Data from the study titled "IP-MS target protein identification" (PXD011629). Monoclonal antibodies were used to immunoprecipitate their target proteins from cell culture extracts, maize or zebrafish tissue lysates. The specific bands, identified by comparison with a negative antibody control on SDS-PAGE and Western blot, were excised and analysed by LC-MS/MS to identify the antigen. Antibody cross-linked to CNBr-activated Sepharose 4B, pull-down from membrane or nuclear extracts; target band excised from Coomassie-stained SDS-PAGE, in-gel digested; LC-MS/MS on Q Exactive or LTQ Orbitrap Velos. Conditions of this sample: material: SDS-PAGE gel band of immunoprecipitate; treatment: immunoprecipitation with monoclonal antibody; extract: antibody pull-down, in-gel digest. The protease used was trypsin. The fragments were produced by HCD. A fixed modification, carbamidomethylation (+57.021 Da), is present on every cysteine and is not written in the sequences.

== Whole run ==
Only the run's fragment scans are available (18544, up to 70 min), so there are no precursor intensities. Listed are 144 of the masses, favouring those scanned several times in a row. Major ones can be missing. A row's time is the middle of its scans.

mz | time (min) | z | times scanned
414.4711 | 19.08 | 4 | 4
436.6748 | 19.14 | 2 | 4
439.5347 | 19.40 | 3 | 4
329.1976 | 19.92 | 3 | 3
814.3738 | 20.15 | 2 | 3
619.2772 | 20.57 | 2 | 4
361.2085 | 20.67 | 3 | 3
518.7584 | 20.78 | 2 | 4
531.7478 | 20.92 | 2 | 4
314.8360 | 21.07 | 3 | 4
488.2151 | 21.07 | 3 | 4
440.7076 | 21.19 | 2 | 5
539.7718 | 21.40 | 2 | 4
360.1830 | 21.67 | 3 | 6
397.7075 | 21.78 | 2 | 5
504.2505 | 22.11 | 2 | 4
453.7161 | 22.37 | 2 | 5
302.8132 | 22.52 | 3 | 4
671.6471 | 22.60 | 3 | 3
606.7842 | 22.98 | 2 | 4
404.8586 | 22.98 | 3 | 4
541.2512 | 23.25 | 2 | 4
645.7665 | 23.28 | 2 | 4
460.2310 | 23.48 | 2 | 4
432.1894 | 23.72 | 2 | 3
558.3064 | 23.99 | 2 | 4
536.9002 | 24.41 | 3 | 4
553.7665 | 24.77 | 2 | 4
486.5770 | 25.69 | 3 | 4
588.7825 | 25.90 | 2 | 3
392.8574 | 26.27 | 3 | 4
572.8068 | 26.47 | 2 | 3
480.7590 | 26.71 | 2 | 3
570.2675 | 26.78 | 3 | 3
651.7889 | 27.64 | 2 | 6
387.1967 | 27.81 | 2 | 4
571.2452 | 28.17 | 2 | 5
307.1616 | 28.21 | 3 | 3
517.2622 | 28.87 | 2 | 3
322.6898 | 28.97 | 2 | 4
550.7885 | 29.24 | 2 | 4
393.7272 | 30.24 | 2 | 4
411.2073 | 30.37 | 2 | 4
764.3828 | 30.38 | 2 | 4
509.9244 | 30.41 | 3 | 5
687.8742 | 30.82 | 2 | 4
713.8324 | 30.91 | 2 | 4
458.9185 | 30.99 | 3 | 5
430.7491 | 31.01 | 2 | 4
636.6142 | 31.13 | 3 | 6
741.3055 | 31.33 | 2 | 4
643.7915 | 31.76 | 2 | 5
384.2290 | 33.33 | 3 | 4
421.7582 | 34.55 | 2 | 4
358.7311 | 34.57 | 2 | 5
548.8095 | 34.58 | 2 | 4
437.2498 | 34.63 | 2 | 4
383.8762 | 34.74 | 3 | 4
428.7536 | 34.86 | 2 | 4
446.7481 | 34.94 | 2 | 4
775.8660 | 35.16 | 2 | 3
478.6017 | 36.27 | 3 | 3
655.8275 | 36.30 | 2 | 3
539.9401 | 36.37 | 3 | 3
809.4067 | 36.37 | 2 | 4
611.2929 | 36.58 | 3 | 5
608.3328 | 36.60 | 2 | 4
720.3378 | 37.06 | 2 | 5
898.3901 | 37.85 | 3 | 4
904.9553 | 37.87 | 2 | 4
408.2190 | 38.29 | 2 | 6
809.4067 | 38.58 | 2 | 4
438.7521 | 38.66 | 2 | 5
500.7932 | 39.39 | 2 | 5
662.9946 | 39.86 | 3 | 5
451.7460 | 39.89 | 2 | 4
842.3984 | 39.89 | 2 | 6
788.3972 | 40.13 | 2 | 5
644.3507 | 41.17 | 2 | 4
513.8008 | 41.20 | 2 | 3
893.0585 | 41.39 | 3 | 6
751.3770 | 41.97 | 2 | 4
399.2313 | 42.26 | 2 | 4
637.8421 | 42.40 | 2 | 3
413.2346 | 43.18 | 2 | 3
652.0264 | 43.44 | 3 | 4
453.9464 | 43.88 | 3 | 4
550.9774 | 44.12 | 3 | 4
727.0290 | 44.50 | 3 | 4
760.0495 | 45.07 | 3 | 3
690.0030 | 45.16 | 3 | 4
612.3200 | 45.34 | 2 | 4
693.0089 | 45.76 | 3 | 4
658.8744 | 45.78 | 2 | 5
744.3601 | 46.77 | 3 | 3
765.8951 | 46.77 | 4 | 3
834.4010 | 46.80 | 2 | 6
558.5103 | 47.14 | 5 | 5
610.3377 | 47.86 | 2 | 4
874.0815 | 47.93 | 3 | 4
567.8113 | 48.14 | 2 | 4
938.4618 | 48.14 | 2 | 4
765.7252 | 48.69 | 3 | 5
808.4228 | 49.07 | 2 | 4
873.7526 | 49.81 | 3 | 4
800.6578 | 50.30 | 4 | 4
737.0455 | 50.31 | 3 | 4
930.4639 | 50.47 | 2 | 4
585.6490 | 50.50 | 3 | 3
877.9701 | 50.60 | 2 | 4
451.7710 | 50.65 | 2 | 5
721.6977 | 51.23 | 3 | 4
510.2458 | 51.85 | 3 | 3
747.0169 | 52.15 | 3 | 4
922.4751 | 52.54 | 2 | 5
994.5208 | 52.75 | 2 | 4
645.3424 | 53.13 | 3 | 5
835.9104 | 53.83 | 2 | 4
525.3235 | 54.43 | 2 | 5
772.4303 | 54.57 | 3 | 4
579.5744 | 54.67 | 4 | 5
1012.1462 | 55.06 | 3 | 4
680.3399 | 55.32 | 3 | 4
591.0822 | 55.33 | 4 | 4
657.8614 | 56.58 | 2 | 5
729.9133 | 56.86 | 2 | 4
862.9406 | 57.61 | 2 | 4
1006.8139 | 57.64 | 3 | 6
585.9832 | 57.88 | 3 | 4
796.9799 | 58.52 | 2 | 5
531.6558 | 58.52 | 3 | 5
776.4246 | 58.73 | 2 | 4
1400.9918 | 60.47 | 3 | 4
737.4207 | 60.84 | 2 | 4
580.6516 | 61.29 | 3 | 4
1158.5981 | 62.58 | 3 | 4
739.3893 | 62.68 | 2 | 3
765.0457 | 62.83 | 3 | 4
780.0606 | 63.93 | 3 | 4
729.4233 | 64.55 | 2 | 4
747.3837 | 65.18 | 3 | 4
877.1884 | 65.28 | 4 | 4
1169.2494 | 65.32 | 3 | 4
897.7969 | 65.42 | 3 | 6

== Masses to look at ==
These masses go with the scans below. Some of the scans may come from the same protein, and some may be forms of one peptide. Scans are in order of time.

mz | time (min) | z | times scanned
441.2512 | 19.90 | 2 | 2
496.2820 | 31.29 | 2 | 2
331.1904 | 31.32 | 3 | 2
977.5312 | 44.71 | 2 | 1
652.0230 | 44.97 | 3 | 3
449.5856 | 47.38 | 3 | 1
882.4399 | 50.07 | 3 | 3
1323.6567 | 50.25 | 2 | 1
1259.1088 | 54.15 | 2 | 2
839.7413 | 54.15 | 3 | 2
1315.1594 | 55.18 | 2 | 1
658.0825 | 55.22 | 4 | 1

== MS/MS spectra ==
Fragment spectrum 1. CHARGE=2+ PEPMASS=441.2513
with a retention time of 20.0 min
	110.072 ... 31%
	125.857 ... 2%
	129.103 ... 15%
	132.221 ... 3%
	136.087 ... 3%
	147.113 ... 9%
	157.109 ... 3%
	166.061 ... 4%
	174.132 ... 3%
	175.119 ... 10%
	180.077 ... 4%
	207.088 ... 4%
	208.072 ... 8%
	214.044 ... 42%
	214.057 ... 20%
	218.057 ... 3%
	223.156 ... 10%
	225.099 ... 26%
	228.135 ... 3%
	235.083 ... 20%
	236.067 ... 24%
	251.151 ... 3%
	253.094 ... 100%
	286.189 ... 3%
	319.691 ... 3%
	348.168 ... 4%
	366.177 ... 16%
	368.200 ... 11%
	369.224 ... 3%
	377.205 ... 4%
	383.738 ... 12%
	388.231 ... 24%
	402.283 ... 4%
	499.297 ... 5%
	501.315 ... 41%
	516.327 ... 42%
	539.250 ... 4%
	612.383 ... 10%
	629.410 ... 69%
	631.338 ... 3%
Candidates:
1. DHLNVRK	secure
Fragment assignments: 253.094 = b2 | 629.410 = y5 | 516.327 = y4 | 110.072 = immonium H | 225.099 = a2 | 235.083 = b2-H2O | 366.177 = b3 | 129.103 = y1-H2O | 383.738 = y6^2 | 368.200 = b6^2 | 223.156 = internal-HL-CO | 612.383 = y5-NH3 | 147.113 = y1 | 499.297 = y4-NH3 | 402.283 = y3 | 348.168 = b3-H2O | 228.135 = internal-LN | 286.189 = y2-NH3 | 251.151 = internal-HL

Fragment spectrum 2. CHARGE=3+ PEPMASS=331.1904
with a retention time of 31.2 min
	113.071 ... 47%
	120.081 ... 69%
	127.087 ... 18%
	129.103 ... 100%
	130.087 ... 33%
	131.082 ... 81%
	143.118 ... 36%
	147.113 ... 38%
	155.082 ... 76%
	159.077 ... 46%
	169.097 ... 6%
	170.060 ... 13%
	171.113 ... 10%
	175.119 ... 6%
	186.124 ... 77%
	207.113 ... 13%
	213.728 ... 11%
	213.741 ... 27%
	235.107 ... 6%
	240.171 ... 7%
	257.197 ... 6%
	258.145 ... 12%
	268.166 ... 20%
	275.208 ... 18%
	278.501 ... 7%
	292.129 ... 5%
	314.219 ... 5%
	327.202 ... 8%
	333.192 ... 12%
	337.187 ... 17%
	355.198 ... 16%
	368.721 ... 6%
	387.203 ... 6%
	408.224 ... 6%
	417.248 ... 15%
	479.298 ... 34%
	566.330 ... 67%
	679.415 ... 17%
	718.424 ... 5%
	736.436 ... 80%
Candidates:
1. GTPGLSFGKK	secure
Fragment assignments: 129.103 = y1-H2O | 131.082 = a2 | 736.436 = y7 | 186.124 = internal-GK | 155.082 = internal-PG | 120.081 = immonium F | 566.330 = y5 | 159.077 = b2 | 147.113 = y1 | 143.118 = internal-GL-CO | 479.298 = y4 | 130.087 = y1-NH3 | 268.166 = internal-PGL | 127.087 = internal-PG-CO | 275.208 = y2 | 679.415 = y6 | 355.198 = internal-PGLS | 417.248 = y8^2 | 207.113 = internal-SF-CO | 258.145 = internal-GLS | 333.192 = internal-FGK | 171.113 = internal-GL | 278.501 = y8^3 | 408.224 = b5-H2O | 235.107 = internal-SF | 257.197 = y2-H2O | 368.721 = y7^2 | 314.219 = y3-H2O | 718.424 = y7-H2O | 292.129 = internal-SFG

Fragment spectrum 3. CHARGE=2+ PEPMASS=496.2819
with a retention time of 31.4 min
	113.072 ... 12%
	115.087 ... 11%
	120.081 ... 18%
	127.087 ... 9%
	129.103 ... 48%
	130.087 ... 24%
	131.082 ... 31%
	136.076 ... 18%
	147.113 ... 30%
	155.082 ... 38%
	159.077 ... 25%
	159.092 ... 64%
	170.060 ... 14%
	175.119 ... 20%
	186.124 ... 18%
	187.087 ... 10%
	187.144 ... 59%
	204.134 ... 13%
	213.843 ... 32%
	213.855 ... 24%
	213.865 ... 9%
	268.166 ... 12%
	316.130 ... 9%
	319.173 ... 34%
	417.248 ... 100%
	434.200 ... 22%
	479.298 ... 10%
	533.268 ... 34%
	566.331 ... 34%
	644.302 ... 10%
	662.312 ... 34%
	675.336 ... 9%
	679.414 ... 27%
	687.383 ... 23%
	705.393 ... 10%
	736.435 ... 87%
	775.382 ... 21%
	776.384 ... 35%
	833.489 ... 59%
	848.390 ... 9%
Same neutral mass as scan 2, at another charge and at about the same time. The peaks in common include that scan's b2, y1, y4, y5, y6, y7 and y8^2.
Candidates:
1. GTPGLSFGKK	secure
Fragment assignments: 417.248 = y8^2 | 736.435 = y7 | 833.489 = y8 | 129.103 = y1-H2O | 155.082 = internal-PG | 566.331 = y5 | 131.082 = a2 | 147.113 = y1 | 679.414 = y6 | 159.077 = b2 | 130.087 = y1-NH3 | 120.081 = immonium F | 186.124 = internal-GK | 268.166 = internal-PGL | 479.298 = y4 | 127.087 = internal-PG-CO
Likely interfering peptide: AAWEVDSGR (2+, m/z 495.74): 175.119 = y1 | 319.173 = y3 | 434.200 = y4 | 533.268 = y5 | 662.312 = y6 | 848.390 = y7

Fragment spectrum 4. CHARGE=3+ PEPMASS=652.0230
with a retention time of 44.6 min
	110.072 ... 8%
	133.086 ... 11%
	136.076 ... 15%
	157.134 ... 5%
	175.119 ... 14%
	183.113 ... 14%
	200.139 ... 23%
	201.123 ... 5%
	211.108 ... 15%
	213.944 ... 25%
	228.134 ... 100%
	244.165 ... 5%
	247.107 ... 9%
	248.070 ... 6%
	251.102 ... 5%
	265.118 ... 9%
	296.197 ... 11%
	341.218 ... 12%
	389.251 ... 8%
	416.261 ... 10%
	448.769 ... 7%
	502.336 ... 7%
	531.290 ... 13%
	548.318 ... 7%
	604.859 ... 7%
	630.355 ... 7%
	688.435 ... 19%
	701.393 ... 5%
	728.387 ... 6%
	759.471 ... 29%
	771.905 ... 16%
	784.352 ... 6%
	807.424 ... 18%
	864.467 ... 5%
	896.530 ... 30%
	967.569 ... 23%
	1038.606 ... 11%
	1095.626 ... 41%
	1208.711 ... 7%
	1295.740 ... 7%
Candidates:
1. INIASCSLGAAHASVILTR	secure
Fragment assignments: 228.134 = b2 | 1095.626 = y11 | 896.530 = y8 | 759.471 = y7 | 967.569 = y9 | 200.139 = a2 | 688.435 = y6 | 807.424 = y16^2 | 771.905 = y15^2 | 211.108 = b2-NH3 | 183.113 = internal-SL-H2O | 175.119 = y1 | 341.218 = b3 | 1038.606 = y10 | 389.251 = y3 | 110.072 = immonium H | 1295.740 = y13 | 548.318 = y11^2 | 604.859 = y12^2 | 1208.711 = y12 | 502.336 = y4 | 448.769 = y8^2 | 248.070 = internal-SC | 728.387 = y14^2 | 201.123 = internal-SL

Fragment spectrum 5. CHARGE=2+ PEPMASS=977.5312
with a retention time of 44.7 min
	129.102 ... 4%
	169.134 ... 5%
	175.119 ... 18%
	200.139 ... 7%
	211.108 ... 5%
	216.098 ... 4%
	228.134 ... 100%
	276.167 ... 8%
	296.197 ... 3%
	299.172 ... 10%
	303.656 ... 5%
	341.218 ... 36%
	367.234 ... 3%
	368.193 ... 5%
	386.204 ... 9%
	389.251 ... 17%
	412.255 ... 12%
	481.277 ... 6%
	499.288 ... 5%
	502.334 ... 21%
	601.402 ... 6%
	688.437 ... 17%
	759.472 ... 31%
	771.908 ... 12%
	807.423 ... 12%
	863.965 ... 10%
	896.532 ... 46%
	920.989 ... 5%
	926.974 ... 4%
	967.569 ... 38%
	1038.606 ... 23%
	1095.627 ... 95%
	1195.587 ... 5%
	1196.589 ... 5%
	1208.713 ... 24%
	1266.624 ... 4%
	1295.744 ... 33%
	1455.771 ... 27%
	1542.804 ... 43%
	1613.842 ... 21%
Same neutral mass as scan 4, at another charge and at about the same time. Shared peaks include scan 4's y8, y9, y10, y11, y12, y13, y15^2 and y16^2.
Candidates:
1. INIASCSLGAAHASVILTR	secure
Fragment assignments: 228.134 = b2 | 1095.627 = y11 | 896.532 = y8 | 1542.804 = y15 | 967.569 = y9 | 341.218 = b3 | 1295.744 = y13 | 759.472 = y7 | 1455.771 = y14 | 1208.713 = y12 | 1038.606 = y10 | 502.334 = y4 | 1613.842 = y16 | 175.119 = y1 | 389.251 = y3 | 688.437 = y6 | 412.255 = b4 | 771.908 = y15^2 | 807.423 = y16^2 | 299.172 = internal-NIA | 863.965 = y17^2 | 386.204 = internal-NIAS | 276.167 = y2 | 200.139 = a2 | 601.402 = y5 | 481.277 = b5-H2O | 1196.589 = b12 M+1 | 211.108 = b2-NH3 | 1195.587 = b12 | 499.288 = b5 | 920.989 = y18^2 | 1266.624 = b13

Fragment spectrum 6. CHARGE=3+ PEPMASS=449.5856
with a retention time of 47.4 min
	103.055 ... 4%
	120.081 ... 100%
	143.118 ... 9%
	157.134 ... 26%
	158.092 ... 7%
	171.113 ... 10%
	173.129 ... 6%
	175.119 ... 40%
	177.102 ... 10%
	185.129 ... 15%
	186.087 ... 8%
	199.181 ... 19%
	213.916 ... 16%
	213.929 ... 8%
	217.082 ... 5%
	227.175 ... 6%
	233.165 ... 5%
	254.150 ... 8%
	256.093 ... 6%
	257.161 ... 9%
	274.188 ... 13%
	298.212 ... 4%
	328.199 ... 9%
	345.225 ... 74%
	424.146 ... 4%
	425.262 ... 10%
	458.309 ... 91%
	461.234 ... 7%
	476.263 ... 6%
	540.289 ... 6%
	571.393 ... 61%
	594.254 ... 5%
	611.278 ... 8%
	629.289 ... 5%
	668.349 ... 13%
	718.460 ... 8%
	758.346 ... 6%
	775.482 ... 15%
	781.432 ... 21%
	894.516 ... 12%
Candidates:
1. IGSEGQGFLIAVR	secure
Fragment assignments: 120.081 = immonium F | 458.309 = y4 | 345.225 = y3 | 571.393 = y5 | 175.119 = y1 | 157.134 = internal-IA-CO | 199.181 = internal-LI-CO | 185.129 = internal-IA | 775.482 = y7 | 274.188 = y2 | 171.113 = b2 | 143.118 = a2 | 328.199 = y3-NH3 | 257.161 = y2-NH3 | 611.278 = b7-H2O | 718.460 = y6 | 186.087 = internal-GQ | 158.092 = y1-NH3 | 227.175 = internal-LI | 758.346 = b8-H2O | 629.289 = b7 | 217.082 = internal-SE | 298.212 = internal-LIA

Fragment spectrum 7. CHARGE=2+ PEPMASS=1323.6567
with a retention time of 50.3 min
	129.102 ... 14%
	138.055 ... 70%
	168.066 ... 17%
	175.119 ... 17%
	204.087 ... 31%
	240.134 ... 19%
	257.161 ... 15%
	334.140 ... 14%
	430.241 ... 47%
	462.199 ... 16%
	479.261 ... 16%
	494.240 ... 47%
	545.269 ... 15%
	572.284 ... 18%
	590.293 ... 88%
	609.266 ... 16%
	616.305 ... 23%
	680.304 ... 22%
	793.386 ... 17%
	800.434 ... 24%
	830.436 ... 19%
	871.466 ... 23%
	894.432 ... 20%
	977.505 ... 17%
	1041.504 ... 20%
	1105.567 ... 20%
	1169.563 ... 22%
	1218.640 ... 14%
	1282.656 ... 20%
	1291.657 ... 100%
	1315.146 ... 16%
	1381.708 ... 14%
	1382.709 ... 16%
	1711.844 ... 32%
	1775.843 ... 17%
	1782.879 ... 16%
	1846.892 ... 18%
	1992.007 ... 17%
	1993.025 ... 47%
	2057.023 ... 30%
Candidates:
1. KQFGEPLASNQYLQFTLADM(ox)ATR as its M+1 isotope	uncertain
2. KQFGEPLASN(deam)QYLQFTLADM(ox)ATR	outside chance
3. KQFGEPLASNQ(deam)YLQFTLADM(ox)ATR	outside chance
Fragment assignments under the best match: 590.293 = b5 | 1993.025 = y18-CH4SO M+1 | 430.241 = y4-CH4SO | 494.240 = y4 | 800.434 = b7 | 871.466 = b8 | 616.305 = y6-CH4SO | 1169.563 = y10 | 680.304 = y6 | 1282.656 = y11 | 894.432 = y8 | 1041.504 = y9 | 1105.567 = y10-CH4SO | 240.134 = b2-NH3 | 830.436 = y8-CH4SO | 572.284 = b5-H2O | 175.119 = y1 | 977.505 = y9-CH4SO | 1992.007 = y18-CH4SO | 793.386 = y7 | 609.266 = y5 | 462.199 = internal-QFGE | 1382.709 = y12-CH4SO M+1 | 257.161 = b2 | 545.269 = y5-CH4SO | 1381.708 = y12-CH4SO | 334.140 = internal-FGE

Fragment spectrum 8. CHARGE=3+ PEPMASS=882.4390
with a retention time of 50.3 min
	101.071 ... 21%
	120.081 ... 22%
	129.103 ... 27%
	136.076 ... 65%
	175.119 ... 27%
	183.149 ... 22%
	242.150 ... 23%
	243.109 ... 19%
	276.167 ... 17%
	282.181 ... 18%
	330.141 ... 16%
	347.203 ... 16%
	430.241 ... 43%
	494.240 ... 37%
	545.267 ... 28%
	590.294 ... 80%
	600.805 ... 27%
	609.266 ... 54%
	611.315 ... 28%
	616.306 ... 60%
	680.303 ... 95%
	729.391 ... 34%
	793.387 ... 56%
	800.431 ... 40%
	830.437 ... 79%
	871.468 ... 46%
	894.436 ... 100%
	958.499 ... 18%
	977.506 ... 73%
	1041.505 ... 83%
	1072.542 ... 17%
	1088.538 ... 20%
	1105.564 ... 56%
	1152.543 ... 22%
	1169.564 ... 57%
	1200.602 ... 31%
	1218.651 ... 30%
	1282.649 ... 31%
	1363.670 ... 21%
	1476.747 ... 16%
Candidates:
1. KQFGEPLASNQYLQFTLADM(ox)ATR	secure
Fragment assignments: 894.436 = y8 | 680.303 = y6 | 1041.505 = y9 | 590.294 = b5 | 830.437 = y8-CH4SO | 977.506 = y9-CH4SO | 136.076 = immonium Y | 616.306 = y6-CH4SO | 1169.564 = y10 | 1105.564 = y10-CH4SO | 793.387 = y7 | 609.266 = y5 | 871.468 = b8 | 430.241 = y4-CH4SO | 800.431 = b7 | 494.240 = y4 | 729.391 = y7-CH4SO | 1200.602 = b11 | 1282.649 = y11 | 1218.651 = y11-CH4SO | 545.267 = y5-CH4SO | 611.315 = internal-PLASNQ | 175.119 = y1 | 600.805 = b11^2 | 242.150 = internal-LQ | 120.081 = immonium F | 1152.543 = y10-NH3 | 1363.670 = b12 | 101.071 = immonium Q | 243.109 = internal-NQ | 282.181 = internal-PLA | 958.499 = b9 | 1072.542 = b10 | 276.167 = y2 | 330.141 = internal-SNQ | 1476.747 = b13 | 347.203 = y3

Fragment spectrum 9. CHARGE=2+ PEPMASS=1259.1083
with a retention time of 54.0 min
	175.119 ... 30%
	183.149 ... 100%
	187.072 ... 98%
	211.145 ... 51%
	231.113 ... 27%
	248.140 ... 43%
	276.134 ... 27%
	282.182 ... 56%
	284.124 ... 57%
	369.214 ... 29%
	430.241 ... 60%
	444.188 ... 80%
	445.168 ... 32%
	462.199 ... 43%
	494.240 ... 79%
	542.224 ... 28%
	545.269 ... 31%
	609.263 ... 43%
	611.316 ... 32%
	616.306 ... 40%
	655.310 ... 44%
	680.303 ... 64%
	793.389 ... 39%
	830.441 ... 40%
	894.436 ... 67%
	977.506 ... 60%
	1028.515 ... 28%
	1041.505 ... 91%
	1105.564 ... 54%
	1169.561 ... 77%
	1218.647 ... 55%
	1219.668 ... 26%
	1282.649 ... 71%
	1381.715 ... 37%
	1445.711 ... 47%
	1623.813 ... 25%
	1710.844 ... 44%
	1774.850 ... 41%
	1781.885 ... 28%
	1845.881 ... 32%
Against scan 8, the neutral mass is about 128.09 Da lighter. Shared peaks include that scan's y4, y5, y6, y7, y8, y9, y10 and y11. Shifted by that mass: scan 8's b5 to 462.199 (b4 here).
Candidates:
1. QFGEPLASNQYLQFTLADM(ox)ATR	secure
Fragment assignments: 183.149 = internal-PL-CO | 187.072 = internal-GE | 1041.505 = y9 | 444.188 = b4-H2O | 494.240 = y4 | 1169.561 = y10 | 1282.649 = y11 | 894.436 = y8 | 680.303 = y6 | 430.241 = y4-CH4SO | 977.506 = y9-CH4SO | 284.124 = internal-GEP | 282.182 = internal-PLA | 1218.647 = y11-CH4SO | 1105.564 = y10-CH4SO | 211.145 = internal-PL | 1445.711 = y12 | 655.310 = b6-NH3 | 1710.844 = y15-CH4SO | 462.199 = b4 | 248.140 = a2 | 609.263 = y5 | 1774.850 = y15 | 830.441 = y8-CH4SO | 616.306 = y6-CH4SO | 793.389 = y7 | 1381.715 = y12-CH4SO | 1845.881 = y16 | 445.168 = b4-NH3 | 611.316 = internal-PLASNQ | 545.269 = y5-CH4SO | 175.119 = y1 | 369.214 = internal-PLAS | 1781.885 = y16-CH4SO | 542.224 = b5-NH3 | 1028.515 = y18^2 | 276.134 = b2 | 1623.813 = y14-CH4SO

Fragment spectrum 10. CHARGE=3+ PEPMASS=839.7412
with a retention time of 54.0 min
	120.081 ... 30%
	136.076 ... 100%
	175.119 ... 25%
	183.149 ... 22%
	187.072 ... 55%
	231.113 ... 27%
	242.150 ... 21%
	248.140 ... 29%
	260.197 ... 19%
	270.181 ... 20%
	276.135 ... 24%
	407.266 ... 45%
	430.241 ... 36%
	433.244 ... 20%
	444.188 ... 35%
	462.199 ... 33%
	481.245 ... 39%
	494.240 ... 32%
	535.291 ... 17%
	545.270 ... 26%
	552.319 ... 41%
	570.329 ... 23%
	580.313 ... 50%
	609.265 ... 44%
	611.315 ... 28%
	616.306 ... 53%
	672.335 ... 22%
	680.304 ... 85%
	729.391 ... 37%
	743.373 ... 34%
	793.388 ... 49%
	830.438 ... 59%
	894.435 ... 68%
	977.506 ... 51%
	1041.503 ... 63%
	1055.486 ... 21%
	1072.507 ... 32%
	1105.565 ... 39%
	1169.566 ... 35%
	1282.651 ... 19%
The same neutral mass as scan 9, in a different charge state and at about the same time. The peaks in common include that scan's y4, y5, y6, y7, y8, y9, y10 and y11.
Candidates:
1. QFGEPLASNQYLQFTLADM(ox)ATR	secure
Fragment assignments: 136.076 = immonium Y | 680.304 = y6 | 894.435 = y8 | 1041.503 = y9 | 830.438 = y8-CH4SO | 187.072 = internal-GE | 616.306 = y6-CH4SO | 977.506 = y9-CH4SO | 793.388 = y7 | 609.265 = y5 | 1105.565 = y10-CH4SO | 729.391 = y7-CH4SO | 430.241 = y4-CH4SO | 444.188 = b4-H2O | 1169.566 = y10 | 743.373 = b7 | 462.199 = b4 | 494.240 = y4 | 1072.507 = b10 | 120.081 = immonium F | 248.140 = a2 | 611.315 = internal-PLASNQ | 545.270 = y5-CH4SO | 175.119 = y1 | 276.135 = b2 | 672.335 = b6 | 242.150 = internal-LQ | 1055.486 = b10-NH3 | 433.244 = internal-FTLA | 1282.651 = y11

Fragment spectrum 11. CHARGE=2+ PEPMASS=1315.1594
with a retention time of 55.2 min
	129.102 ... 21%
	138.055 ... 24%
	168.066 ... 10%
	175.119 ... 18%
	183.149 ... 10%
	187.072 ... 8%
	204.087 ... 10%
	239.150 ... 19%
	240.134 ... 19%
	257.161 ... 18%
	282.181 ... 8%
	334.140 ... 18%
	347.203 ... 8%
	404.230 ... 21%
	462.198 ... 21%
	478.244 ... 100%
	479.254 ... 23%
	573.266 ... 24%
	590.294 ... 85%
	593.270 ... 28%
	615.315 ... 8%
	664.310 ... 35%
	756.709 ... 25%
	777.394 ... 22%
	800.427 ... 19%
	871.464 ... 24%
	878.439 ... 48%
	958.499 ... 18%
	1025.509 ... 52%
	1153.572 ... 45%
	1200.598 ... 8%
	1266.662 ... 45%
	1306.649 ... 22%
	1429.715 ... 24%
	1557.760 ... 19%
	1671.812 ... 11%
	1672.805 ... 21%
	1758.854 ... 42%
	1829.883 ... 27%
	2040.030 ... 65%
Compared with scan 8, the neutral mass is about 15.99 Da lighter. Shared peaks include that scan's b5, b7, b8, b9, b11, y1 and y3. Shifted by that mass: scan 8's y4 to 478.244, y5 to 593.270, y6 to 664.310, y7 to 777.394, y8 to 878.439.
Candidates:
1. KQFGEPLASNQYLQFTLADMATR	secure
Fragment assignments: 478.244 = y4 | 590.294 = b5 | 2040.030 = y18 | 1025.509 = y9 | 878.439 = y8 | 1153.572 = y10 | 1266.662 = y11 | 1758.854 = y15 | 664.310 = y6 | 593.270 = y5 | 1829.883 = y16 | 1429.715 = y12 | 871.464 = b8 | 573.266 = b5-NH3 | 1306.649 = p-NH3^2 | 777.394 = y7 | 404.230 = b3 | 462.198 = internal-QFGE | 1672.805 = y14 M+1 | 240.134 = b2-NH3 | 1557.760 = y13 | 800.427 = b7 | 239.150 = b2-H2O | 175.119 = y1 | 958.499 = b9 | 334.140 = internal-FGE | 257.161 = b2 | 1671.812 = y14 | 347.203 = y3 | 282.181 = internal-PLA | 1200.598 = b11 | 187.072 = internal-GE

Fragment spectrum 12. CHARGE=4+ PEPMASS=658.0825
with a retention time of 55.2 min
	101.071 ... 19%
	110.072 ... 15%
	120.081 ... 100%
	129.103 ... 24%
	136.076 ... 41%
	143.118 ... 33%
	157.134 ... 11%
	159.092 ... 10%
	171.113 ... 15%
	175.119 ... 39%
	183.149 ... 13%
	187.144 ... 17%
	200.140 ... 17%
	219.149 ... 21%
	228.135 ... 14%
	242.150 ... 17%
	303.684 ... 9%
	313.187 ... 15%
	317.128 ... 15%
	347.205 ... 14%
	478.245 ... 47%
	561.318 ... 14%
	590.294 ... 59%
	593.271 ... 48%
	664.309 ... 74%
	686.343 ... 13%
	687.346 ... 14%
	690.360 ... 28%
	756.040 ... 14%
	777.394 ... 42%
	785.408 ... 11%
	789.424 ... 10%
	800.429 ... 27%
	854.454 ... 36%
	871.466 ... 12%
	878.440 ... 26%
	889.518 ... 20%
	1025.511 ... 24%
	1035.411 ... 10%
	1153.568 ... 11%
The same neutral mass as scan 11, in a different charge state and at about the same time. Shared peaks include scan 11's y3, y4, y5, y6, y7, y8, y9 and y10.
Candidates:
1. KQFGEPLASNQYLQFTLADMATR	secure
Fragment assignments: 120.081 = immonium F | 664.309 = y6 | 590.294 = b5 | 593.271 = y5 | 478.245 = y4 | 777.394 = y7 | 136.076 = immonium Y | 175.119 = y1 | 800.429 = b7 | 878.440 = y8 | 1025.511 = y9 | 101.071 = immonium Q | 242.150 = internal-LQ | 347.205 = y3 | 687.346 = b6 | 871.466 = b8 | 1153.568 = y10

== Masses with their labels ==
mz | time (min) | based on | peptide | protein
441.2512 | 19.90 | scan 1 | DHLNVRK | ACAD8
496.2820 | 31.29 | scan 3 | GTPGLSFGKK | ACAD8
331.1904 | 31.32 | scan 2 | GTPGLSFGKK | ACAD8
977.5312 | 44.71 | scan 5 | INIASCSLGAAHASVILTR | ACAD8
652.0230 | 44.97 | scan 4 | INIASCSLGAAHASVILTR | ACAD8
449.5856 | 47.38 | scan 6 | IGSEGQGFLIAVR | ACAD8
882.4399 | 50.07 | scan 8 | KQFGEPLASNQYLQFTLADM(ox)ATR | ACAD8
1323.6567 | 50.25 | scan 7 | KQFGEPLASNQYLQFTLADM(ox)ATR as its M+1 isotope (uncertain) | ACAD8
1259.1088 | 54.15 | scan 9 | QFGEPLASNQYLQFTLADM(ox)ATR | ACAD8
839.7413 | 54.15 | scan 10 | QFGEPLASNQYLQFTLADM(ox)ATR | ACAD8
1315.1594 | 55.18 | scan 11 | KQFGEPLASNQYLQFTLADMATR | ACAD8
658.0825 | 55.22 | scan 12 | KQFGEPLASNQYLQFTLADMATR | ACAD8

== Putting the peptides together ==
- Scans 1, 2, 3, 4, 5, 6, 7, 8, 9, 10, 11 and 12: 6 peptides of Isobutyryl-CoA dehydrogenase, mitochondrial (ACAD8, Q9UKU7, Homo sapiens). These scans cover residues 223-232, 259-271 and 278-325 of its 415 residues.